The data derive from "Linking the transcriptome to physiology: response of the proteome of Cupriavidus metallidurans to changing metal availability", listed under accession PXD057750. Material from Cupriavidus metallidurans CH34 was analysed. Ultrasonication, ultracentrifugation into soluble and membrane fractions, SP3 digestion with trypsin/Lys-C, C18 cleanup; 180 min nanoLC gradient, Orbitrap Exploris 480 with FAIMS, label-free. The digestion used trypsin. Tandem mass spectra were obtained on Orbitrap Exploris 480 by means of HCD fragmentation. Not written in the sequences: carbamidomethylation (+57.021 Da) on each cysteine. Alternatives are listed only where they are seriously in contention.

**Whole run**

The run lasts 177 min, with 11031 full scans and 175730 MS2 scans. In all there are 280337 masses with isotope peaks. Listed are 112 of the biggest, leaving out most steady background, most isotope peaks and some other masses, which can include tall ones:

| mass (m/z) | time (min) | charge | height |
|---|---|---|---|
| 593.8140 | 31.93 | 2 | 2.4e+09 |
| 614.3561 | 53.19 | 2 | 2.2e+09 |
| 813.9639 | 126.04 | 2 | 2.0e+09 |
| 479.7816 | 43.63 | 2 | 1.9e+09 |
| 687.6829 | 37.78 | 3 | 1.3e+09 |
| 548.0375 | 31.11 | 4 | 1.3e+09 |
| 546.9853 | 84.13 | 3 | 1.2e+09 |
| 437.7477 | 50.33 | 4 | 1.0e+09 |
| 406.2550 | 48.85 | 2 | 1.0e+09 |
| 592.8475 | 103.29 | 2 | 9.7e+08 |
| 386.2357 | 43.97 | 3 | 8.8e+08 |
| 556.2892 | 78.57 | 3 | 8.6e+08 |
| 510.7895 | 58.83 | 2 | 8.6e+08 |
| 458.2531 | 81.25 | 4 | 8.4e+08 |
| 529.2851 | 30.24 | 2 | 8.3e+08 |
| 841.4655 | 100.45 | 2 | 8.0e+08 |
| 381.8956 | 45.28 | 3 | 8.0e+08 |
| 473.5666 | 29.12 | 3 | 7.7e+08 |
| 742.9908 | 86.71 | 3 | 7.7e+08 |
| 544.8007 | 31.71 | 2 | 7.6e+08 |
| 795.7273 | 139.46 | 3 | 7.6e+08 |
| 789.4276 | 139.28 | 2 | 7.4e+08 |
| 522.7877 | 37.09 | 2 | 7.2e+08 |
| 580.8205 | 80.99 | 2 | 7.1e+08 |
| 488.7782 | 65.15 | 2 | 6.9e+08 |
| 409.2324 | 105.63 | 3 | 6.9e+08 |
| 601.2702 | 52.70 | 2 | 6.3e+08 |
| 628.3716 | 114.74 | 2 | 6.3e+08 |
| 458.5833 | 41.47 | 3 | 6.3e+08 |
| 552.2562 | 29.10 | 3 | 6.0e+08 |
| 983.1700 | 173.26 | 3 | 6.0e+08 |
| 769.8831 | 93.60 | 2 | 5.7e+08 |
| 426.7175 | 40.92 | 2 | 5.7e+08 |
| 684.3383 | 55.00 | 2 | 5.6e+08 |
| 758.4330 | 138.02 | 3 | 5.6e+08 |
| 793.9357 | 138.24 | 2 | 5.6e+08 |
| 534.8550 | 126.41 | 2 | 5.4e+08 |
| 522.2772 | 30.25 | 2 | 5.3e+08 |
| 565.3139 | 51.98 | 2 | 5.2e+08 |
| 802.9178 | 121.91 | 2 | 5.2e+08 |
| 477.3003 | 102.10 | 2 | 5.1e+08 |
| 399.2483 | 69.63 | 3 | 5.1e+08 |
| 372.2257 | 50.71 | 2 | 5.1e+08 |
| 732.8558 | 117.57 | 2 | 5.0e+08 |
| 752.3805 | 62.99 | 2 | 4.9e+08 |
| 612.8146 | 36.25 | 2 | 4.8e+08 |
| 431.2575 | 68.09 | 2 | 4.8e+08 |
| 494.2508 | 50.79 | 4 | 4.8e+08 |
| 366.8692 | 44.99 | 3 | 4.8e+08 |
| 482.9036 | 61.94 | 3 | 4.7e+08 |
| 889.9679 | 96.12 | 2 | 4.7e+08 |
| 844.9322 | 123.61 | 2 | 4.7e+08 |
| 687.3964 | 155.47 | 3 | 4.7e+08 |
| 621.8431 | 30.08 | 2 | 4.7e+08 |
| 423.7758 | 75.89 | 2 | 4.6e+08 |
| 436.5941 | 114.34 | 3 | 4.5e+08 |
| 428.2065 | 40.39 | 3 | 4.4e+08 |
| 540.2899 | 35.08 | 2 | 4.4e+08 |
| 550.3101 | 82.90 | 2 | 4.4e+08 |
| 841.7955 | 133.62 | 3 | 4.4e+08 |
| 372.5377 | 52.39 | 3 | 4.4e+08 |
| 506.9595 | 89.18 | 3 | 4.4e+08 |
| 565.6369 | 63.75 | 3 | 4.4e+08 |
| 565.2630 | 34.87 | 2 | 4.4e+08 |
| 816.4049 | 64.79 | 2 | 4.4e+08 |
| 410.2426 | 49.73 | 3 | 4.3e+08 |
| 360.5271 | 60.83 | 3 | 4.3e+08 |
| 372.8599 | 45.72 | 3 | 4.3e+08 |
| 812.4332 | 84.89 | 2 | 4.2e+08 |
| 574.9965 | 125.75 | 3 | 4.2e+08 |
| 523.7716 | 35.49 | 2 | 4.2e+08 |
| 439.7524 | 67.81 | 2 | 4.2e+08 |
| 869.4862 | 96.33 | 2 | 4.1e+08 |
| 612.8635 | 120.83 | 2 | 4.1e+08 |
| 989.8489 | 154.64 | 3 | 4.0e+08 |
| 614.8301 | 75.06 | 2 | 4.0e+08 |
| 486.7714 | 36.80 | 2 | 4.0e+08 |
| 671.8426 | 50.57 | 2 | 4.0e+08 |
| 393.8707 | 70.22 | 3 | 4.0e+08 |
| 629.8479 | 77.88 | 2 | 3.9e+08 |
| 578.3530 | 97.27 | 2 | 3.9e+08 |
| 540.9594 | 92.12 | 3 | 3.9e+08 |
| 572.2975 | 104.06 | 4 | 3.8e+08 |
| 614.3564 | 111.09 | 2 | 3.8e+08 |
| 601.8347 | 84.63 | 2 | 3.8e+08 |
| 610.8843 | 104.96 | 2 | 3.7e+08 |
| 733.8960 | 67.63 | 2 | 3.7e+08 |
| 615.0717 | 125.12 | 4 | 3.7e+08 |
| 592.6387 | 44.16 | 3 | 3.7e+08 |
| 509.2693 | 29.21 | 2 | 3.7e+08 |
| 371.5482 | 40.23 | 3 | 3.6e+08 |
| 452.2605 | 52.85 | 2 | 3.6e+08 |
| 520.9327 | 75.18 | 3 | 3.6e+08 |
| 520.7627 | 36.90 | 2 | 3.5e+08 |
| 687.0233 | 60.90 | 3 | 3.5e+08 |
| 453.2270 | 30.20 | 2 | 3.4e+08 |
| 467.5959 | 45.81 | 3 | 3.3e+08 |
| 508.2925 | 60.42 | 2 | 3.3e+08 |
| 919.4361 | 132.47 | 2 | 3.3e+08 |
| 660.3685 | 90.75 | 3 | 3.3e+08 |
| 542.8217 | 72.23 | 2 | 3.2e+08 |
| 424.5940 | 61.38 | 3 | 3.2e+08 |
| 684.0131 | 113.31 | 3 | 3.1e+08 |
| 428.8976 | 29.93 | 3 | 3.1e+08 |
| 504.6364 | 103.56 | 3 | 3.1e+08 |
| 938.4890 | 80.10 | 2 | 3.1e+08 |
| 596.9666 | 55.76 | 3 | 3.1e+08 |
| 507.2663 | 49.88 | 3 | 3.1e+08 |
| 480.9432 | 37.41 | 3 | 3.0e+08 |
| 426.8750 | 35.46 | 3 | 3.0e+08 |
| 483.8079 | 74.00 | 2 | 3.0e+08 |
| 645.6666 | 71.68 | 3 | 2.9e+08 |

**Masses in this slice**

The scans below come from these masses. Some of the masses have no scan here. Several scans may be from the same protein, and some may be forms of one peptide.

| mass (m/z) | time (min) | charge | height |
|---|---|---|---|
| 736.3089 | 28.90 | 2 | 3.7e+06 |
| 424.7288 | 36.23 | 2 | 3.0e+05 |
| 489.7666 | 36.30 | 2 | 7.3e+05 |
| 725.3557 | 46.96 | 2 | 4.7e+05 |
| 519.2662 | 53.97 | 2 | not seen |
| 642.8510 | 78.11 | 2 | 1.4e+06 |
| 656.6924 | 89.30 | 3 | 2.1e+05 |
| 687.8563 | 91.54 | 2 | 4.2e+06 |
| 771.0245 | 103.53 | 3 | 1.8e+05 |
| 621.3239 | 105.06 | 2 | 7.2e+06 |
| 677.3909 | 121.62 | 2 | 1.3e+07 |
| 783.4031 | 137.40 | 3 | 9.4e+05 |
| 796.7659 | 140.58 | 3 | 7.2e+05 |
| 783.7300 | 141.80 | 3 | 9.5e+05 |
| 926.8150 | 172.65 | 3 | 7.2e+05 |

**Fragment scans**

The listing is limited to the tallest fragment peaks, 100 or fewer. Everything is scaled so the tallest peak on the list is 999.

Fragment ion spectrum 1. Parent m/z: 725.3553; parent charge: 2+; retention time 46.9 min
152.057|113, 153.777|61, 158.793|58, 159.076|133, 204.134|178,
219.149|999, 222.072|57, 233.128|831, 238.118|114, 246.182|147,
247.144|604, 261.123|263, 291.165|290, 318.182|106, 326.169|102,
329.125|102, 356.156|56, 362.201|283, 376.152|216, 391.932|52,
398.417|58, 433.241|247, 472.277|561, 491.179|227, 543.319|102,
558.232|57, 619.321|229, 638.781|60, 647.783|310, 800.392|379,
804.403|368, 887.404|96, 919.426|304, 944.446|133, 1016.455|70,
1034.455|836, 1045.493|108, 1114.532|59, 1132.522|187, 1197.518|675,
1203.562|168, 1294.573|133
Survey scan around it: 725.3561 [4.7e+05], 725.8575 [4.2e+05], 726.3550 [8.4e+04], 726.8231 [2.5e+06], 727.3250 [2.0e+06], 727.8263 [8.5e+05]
Marked peaks:
219.15 → a2
246.18 → y2
247.14 → b2
318.18 → b3
326.17 → internal PEV
329.13 → internal PCA
472.28 → y4
543.32 → y5
800.39 → y7
944.45 → y9
1045.49 → y10
1114.53 → y11-18
1132.52 → y11
1203.56 → y12
Hits:
1. FVASTGSPCAPEVK: high
Protein: AMP-dependant long-chain-fatty-acid-CoA ligase (Rmet_3215, Q1LID9)

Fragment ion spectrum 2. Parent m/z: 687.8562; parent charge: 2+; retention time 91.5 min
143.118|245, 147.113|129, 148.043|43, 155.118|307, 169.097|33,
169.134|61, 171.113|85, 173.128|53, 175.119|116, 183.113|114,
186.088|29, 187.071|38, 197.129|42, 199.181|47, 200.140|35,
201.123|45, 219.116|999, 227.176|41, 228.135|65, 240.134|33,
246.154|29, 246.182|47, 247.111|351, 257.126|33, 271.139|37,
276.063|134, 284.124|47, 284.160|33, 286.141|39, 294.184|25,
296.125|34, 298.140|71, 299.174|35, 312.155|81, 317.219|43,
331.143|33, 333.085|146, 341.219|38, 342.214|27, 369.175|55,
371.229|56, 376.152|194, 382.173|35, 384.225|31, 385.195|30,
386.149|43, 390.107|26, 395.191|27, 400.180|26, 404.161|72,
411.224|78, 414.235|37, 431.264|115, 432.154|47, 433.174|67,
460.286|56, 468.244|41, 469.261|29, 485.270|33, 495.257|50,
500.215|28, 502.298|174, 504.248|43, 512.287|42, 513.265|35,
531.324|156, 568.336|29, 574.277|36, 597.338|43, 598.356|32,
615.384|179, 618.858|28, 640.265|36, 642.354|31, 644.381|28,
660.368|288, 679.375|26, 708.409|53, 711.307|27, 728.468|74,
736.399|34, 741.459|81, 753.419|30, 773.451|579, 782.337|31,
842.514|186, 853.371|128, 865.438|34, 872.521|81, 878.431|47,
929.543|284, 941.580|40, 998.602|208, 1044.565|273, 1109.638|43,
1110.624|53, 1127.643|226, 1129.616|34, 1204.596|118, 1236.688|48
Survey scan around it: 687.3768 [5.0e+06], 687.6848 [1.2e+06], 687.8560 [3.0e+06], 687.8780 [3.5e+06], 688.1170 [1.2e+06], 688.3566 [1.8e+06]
Marked peaks:
143.12 → a2
171.11 → b2
175.12 → y1
246.15 → y2
331.14 → b3
333.09 → internal CDG
342.21 → y3-17
432.15 → internal CDGV
460.29 → y4
531.32 → y5
642.35 → y6-18
660.37 → y6
773.45 → y7
872.52 → y8
929.54 → y9
1044.57 → y10
1204.60 → y11
Hits:
1. GLCDGVIEATLAR: high
Protein: Purine nucleoside phosphorylase (Rmet_1354, Q1LNN9)
Further peaks fit a co-eluting peptide: M[Oxidation]VEGVNILANAVK (2+), giving y1 147.11, y2 246.18, b2 247.11, y3 317.22, b3 376.15, y4 431.26, b4 433.17, y5 502.30, y6 615.38, y7 728.47, y8 842.51, y9 941.58, y10 998.60, y11 1127.64

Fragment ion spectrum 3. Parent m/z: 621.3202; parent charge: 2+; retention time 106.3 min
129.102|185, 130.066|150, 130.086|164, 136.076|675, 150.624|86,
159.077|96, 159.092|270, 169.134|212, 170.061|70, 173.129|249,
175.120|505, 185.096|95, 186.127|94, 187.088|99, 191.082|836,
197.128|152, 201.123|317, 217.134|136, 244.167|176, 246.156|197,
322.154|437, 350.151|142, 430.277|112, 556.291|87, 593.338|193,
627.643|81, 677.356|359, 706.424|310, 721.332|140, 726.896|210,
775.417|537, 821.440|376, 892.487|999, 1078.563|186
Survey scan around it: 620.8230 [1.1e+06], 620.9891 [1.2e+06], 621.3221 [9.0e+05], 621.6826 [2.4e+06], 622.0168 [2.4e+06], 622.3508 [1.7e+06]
Marked peaks:
136.08 → imm. Y
159.09 → imm. W
175.12 → y1
246.16 → y2
322.15 → a2
350.15 → b2
430.28 → y4
593.34 → y5
706.42 → y6
821.44 → y7
892.49 → y8
1078.56 → y9
Hits:
1. YWADIYALAR: high
Protein: Purine nucleoside phosphorylase (Rmet_1354, Q1LNN9)

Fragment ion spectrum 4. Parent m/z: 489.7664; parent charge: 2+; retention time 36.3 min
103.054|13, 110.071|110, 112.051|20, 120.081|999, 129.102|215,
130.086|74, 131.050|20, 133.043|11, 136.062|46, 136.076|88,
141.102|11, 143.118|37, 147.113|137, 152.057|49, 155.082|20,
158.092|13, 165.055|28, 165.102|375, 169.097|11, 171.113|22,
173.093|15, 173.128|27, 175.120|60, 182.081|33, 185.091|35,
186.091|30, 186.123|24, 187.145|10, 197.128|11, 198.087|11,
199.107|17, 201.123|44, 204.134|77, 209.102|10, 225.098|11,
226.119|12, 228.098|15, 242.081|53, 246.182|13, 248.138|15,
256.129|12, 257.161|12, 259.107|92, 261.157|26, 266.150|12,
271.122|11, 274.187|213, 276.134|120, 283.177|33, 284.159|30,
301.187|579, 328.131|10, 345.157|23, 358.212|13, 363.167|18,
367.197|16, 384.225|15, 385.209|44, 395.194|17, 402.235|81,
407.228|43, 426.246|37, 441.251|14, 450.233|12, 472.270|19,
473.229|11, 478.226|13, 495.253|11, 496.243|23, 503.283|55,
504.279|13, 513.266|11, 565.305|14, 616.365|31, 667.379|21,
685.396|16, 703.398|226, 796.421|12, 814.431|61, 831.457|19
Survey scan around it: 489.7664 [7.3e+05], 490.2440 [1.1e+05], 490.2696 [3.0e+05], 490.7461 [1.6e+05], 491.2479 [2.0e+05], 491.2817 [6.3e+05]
Marked peaks:
120.08 → imm. F
129.10 → y1-18
130.09 → y1-17
147.11 → y1
155.08 → internal PG
171.11 → internal TP-28
173.13 → internal SL-28
186.12 → y2-18
199.11 → internal TP
201.12 → internal SL
204.13 → y2
248.14 → a2
256.13 → internal TPG
259.11 → b2-17
276.13 → b2
283.18 → y3-18
284.16 → y3-17
301.19 → y3
345.16 → b3-18
363.17 → b3
384.23 → y4-18
385.21 → y4-17
402.24 → y4
407.23 → y8-18^2
503.28 → y5
616.37 → y6
703.40 → y7
814.43 → y8-17
831.46 → y8
Hits:
1. FQSLTTPGK: high
Protein: ABM domain-containing protein (Rmet_3821, Q1LGN5)

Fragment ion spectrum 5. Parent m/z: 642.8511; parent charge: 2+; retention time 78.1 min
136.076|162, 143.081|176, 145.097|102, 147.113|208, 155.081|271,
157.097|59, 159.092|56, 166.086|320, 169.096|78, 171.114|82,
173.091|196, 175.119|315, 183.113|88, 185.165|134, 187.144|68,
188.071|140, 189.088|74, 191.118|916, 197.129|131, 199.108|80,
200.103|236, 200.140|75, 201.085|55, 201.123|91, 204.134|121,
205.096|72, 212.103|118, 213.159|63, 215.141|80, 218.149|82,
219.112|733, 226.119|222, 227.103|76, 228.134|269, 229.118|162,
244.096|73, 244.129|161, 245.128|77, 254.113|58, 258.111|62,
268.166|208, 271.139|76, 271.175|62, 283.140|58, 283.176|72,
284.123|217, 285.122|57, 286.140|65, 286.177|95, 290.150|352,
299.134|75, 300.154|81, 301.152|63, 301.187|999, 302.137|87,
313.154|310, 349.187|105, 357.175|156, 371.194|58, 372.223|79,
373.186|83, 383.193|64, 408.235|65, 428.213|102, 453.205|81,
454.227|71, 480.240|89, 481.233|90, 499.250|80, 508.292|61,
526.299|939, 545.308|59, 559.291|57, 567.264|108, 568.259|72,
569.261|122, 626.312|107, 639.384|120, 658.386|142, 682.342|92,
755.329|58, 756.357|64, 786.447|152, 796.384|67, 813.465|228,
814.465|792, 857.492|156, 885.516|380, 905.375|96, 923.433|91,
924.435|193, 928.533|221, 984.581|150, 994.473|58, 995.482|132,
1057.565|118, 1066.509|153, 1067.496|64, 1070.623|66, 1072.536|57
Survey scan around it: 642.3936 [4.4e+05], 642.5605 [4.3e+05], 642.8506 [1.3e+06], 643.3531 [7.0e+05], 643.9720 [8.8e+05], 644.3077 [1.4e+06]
Marked peaks:
147.11 → y1
200.14 → a3
204.13 → y2
226.12 → internal PGA
228.13 → b3
268.17 → internal LPG
283.14 → internal GAPG
283.18 → y3-18
286.14 → internal GVE
300.15 → internal VEA
301.19 → y3
357.18 → b4
371.19 → internal VEAA
372.22 → y4
428.21 → b5
499.25 → b6
526.30 → y6
639.38 → y7
786.45 → y8
857.49 → y9
928.53 → y10
1057.57 → y11
Hits:
1. AGVEAAFLPGAPGK: high
Protein: Purine nucleoside phosphorylase (Rmet_1354, Q1LNN9)
Further peaks fit a co-eluting peptide: AFAAGADISMMAK (2+), giving y2 218.15, b2 219.11, b3 290.15, y3 349.19, y5 567.26, y9 923.43, y10 994.47

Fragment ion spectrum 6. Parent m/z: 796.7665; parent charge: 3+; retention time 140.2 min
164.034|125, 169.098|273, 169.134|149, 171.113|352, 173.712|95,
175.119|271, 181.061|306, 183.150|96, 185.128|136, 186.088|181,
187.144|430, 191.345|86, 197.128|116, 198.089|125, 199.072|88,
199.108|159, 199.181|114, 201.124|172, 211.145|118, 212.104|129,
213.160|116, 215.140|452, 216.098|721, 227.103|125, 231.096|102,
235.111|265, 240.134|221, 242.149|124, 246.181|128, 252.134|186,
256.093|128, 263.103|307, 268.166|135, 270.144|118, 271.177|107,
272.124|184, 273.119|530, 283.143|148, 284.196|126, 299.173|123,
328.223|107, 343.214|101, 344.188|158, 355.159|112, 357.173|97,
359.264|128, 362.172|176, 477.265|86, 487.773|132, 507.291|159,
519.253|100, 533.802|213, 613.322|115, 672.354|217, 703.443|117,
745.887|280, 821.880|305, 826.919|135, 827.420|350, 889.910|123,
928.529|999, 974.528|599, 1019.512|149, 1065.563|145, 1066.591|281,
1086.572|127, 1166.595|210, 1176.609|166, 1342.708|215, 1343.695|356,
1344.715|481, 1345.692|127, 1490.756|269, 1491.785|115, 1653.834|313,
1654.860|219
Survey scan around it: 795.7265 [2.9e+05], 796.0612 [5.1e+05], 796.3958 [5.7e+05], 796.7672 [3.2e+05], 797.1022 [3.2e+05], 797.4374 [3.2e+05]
Marked peaks:
187.14 → a2
197.13 → y3^2
215.14 → b2
246.18 → y2
328.22 → b3
487.77 → y9^2
507.29 → y5
974.53 → y9
1344.72 → y13
Hits:
1. TLLAQGLEFAPATTPEQLGGFVK: fairly high
Protein: Extra-cytoplasmic solute receptor protein (bug, Q1LAS3)

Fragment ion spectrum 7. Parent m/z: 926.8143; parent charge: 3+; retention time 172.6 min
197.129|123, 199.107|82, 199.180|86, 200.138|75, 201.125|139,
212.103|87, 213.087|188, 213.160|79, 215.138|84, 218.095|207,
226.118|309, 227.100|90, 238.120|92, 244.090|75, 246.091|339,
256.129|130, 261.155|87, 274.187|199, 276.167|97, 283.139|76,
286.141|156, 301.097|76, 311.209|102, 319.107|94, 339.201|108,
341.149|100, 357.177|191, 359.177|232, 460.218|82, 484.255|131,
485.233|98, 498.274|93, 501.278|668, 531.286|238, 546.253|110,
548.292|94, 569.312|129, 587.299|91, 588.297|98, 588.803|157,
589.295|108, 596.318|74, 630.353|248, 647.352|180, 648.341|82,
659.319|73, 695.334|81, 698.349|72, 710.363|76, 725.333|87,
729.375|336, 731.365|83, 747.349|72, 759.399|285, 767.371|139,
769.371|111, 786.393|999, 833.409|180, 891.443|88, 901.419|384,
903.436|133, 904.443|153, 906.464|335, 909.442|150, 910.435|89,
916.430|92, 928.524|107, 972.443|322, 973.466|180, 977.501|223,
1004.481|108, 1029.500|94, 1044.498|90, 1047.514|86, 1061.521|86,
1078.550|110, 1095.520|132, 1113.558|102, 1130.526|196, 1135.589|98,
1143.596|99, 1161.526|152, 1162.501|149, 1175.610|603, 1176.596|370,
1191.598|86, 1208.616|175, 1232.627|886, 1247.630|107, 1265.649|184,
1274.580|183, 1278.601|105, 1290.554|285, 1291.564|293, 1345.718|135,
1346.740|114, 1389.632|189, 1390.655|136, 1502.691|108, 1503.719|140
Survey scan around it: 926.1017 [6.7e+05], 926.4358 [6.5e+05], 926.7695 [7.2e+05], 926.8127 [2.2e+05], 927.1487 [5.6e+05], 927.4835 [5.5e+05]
Marked peaks:
226.12 → b3
238.12 → internal GPT-18
256.13 → internal GPT
274.19 → y2
286.14 → internal EVG
339.20 → internal LGPA
341.15 → b4
357.18 → internal EVGA
498.27 → internal PTWL
531.29 → y5
546.25 → internal PTAFE
588.30 → y11^2
630.35 → y6
725.33 → b7
759.40 → y7
891.44 → b9-18
906.46 → y8
909.44 → b9
977.50 → y9
1061.52 → y10-17
1078.55 → y10
1095.52 → b10
1175.61 → y11
1208.62 → b11
1232.63 → y12
1247.63 → b12-18
1265.65 → b12
1345.72 → y13
Hits:
1. AGPDPTWLAWLGPAIGPTAFEVGAEVR: high
Protein: Purine nucleoside phosphorylase (Rmet_1354, Q1LNN9)
Further peaks fit a co-eluting peptide: NMITGAAQMDGAILVCSAADGPMPQTR (3+), giving b2 246.09, y2 276.17, b3 359.18, b4 460.22, y4 501.28, b7 659.32, y7 786.39, y8 901.42, y11 1130.53, b13 1274.58, y12 1290.55

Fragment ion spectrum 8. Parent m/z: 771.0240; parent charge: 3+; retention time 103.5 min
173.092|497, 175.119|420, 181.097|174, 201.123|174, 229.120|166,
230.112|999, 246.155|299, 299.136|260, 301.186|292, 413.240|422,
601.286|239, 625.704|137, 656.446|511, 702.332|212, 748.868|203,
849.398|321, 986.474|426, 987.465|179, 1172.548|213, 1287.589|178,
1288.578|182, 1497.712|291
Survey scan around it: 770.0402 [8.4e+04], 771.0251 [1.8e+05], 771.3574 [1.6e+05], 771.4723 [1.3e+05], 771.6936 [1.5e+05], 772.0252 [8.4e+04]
Marked peaks:
173.09 → b2
175.12 → y1
230.11 → b3
246.16 → y2
601.29 → y5
702.33 → y6
748.87 → y12^2
849.40 → y7
986.47 → y8
1172.55 → y9
Hits:
1. TAGVYYCPINWHFTPEEAR: high
Protein: AMP-dependant long-chain-fatty-acid-CoA ligase (Rmet_3215, Q1LID9)

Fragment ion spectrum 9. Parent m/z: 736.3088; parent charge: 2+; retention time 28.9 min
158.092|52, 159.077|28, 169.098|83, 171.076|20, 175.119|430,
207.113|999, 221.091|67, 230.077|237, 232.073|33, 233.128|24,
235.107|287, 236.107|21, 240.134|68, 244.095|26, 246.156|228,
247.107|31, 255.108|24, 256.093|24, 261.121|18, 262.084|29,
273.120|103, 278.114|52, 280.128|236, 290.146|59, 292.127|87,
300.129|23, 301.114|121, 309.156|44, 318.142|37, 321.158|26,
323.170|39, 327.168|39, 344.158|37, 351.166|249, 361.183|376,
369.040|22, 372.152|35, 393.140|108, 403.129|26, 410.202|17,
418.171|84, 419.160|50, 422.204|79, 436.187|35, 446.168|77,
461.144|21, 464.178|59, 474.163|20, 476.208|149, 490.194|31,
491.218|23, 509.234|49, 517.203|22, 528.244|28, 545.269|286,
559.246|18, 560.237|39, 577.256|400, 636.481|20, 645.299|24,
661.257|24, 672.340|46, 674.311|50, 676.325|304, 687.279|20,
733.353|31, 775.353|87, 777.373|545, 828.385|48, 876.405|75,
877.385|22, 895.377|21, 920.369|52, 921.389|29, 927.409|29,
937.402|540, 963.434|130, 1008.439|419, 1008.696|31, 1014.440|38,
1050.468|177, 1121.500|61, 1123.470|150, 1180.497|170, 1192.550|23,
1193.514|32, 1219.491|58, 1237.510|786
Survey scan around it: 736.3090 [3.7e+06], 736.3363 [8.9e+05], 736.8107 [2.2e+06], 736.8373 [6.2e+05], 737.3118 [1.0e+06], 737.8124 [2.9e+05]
Marked peaks:
158.09 → y1-17
175.12 → y1
207.11 → a2
221.09 → internal YG
230.08 → internal GGD
232.07 → internal AC
235.11 → b2
262.08 → internal CT
273.12 → y2-17
278.11 → internal YGG
290.15 → y2
292.13 → b3
301.11 → internal GGDA
344.16 → y3-17
361.18 → y3
393.14 → internal YGGD
446.17 → b5-18
464.18 → b5
476.21 → y4
517.20 → b6-18
559.25 → y5-18
577.26 → y5
676.33 → y6
777.37 → y7
920.37 → y8-17
937.40 → y8
1008.44 → y9
1123.47 → y10
1180.50 → y11
1219.49 → y12-18
1237.51 → y12
Hits:
1. AYGGDACTVTDADR: high
Protein: Purine nucleoside phosphorylase (Rmet_1354, Q1LNN9)

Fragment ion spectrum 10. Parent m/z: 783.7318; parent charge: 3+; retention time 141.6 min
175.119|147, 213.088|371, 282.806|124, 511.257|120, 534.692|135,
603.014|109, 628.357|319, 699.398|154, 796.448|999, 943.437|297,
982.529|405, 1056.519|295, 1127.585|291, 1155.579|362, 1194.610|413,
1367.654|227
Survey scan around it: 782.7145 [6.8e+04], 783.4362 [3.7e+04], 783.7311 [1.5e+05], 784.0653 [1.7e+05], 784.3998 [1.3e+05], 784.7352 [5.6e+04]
Marked peaks:
175.12 → y1
213.09 → internal PD
628.36 → y5
699.40 → y6
796.45 → y7
943.44 → b8
982.53 → y8
1056.52 → b9
1127.59 → a10
1155.58 → b10
1194.61 → y10
1367.65 → b12
Hits:
1. TTN[Deamidated]DRPAWIVPDWPAPAWVR: medium
Protein: Purine nucleoside phosphorylase (Rmet_1354, Q1LNN9), if the peptide is right

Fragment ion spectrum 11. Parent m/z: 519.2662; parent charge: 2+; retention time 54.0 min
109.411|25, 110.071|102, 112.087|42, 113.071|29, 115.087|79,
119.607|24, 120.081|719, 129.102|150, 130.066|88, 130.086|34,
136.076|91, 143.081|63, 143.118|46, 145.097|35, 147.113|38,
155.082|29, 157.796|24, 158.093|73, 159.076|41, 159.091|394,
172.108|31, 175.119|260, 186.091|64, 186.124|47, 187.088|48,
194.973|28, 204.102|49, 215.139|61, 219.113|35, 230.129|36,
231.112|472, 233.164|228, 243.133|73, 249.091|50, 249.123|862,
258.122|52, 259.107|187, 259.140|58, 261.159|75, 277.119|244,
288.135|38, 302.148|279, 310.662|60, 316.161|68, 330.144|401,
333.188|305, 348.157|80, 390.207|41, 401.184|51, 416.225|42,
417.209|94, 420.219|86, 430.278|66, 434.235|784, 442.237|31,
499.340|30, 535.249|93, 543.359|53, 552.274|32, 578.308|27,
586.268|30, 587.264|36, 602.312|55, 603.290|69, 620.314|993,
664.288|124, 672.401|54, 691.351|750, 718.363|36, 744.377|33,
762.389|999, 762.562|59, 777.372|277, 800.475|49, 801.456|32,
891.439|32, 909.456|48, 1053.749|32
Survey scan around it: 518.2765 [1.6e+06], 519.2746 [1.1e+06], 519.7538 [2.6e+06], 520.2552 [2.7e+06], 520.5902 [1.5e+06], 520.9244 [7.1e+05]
Marked peaks:
112.09 → imm. R-17
120.08 → imm. F
158.09 → y1-17
175.12 → y1
233.16 → a2
261.16 → b2
316.16 → y3-17
333.19 → y3
420.22 → y4
535.25 → y5
664.29 → y6
777.37 → y7
Hits:
1. FLLEDSSAR: fairly high
Protein: AMP-dependant long-chain-fatty-acid-CoA ligase (Rmet_3215, Q1LID9)
Further peaks fit a co-eluting peptide: EFAAWTGTR (2+), giving b2 277.12, b3 348.16, y4 434.24, y5 620.31, y6 691.35, y7 762.39, y8 909.46

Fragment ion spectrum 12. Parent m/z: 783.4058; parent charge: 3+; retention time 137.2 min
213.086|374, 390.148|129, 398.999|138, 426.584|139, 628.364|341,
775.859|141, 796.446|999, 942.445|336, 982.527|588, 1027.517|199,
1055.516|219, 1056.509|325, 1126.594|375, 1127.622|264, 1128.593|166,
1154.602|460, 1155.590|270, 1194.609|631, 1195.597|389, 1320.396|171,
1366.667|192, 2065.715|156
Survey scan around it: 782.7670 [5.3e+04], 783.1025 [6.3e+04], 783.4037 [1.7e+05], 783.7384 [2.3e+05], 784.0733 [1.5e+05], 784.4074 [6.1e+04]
Marked peaks:
213.09 → internal PD
628.36 → y5
796.45 → y7
942.45 → b8
982.53 → y8
1055.52 → b9
1154.60 → b10
1194.61 → y10
1366.67 → b12
Hits:
1. TTNDRPAWIVPDWPAPAWVR: fairly high
Protein: Purine nucleoside phosphorylase (Rmet_1354, Q1LNN9)

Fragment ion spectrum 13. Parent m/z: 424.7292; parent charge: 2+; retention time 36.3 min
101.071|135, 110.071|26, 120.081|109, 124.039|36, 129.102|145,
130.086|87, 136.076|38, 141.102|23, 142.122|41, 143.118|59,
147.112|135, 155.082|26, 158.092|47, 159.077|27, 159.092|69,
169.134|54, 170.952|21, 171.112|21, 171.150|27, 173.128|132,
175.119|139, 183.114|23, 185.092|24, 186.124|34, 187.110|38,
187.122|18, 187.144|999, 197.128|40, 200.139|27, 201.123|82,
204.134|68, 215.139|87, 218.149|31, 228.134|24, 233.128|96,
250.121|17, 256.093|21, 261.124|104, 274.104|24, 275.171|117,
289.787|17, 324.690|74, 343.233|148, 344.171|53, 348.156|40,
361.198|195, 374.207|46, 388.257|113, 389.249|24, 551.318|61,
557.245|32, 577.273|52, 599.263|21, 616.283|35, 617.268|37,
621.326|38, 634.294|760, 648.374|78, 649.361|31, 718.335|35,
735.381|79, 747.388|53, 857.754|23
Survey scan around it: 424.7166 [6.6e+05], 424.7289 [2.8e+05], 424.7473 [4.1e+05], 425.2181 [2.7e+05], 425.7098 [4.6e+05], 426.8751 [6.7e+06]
Marked peaks:
129.10 → y1-18
130.09 → y1-17
136.08 → imm. Y
147.11 → y1
200.14 → a2
228.13 → b2
343.23 → y3
621.33 → y5
718.34 → y6-17
735.38 → y6
Hits:
1. INYDPVK: low
Protein: Extra-cytoplasmic solute receptor protein (bug, Q1LAS3), if the peptide is right

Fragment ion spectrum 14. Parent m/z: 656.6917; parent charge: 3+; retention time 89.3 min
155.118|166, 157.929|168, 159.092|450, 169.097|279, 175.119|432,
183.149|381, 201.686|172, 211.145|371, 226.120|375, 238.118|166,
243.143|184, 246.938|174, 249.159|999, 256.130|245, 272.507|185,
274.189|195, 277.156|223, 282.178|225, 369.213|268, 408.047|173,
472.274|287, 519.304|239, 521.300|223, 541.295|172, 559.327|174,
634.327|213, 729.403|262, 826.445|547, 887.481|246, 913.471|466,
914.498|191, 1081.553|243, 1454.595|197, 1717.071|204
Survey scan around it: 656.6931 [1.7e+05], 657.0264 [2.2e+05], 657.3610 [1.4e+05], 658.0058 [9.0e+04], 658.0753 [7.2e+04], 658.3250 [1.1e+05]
Marked peaks: none
Hits: no peptide assigned

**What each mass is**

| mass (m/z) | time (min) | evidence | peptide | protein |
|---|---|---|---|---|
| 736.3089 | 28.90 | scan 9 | AYGGDACTVTDADR | Purine nucleoside phosphorylase (Q1LNN9) |
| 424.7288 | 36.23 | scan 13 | INYDPVK (only a guess) | bug, if the peptide is right |
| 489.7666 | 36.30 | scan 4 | FQSLTTPGK | ABM domain-containing protein (Q1LGN5) |
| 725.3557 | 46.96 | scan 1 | FVASTGSPCAPEVK | AMP-dependant long-chain-fatty-acid-CoA ligase (Q1LID9) |
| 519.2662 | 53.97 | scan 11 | FLLEDSSAR | AMP-dependant long-chain-fatty-acid-CoA ligase (Q1LID9) |
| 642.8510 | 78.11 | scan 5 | AGVEAAFLPGAPGK | Purine nucleoside phosphorylase (Q1LNN9) |
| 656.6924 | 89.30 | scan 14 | no label | - |
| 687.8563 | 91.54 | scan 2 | GLCDGVIEATLAR | Purine nucleoside phosphorylase (Q1LNN9) |
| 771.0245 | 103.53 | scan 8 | TAGVYYCPINWHFTPEEAR | AMP-dependant long-chain-fatty-acid-CoA ligase (Q1LID9) |
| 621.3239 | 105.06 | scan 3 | YWADIYALAR | Purine nucleoside phosphorylase (Q1LNN9) |
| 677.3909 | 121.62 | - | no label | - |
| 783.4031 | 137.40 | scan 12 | TTNDRPAWIVPDWPAPAWVR | Purine nucleoside phosphorylase (Q1LNN9) |
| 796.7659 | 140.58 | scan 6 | TLLAQGLEFAPATTPEQLGGFVK | bug |
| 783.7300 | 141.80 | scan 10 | TTN[Deamidated]DRPAWIVPDWPAPAWVR (uncertain) | Purine nucleoside phosphorylase (Q1LNN9), if the peptide is right |
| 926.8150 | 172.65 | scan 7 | AGPDPTWLAWLGPAIGPTAFEVGAEVR | Purine nucleoside phosphorylase (Q1LNN9) |

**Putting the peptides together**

- Scans 1, 8 and 11: 3 peptides of AMP-dependant long-chain-fatty-acid-CoA ligase (Rmet_3215, Q1LID9). These scans cover residues 58-85 and 266-279 of its 500 residues.
- Scans 2, 3, 5, 7, 9 and 12: 6 peptides of Purine nucleoside phosphorylase (Rmet_1354, Q1LNN9). These scans cover residues 2-21, 139-151, 156-182, 195-218 and 229-242 of its 263 residues. Scan 10 may belong here too.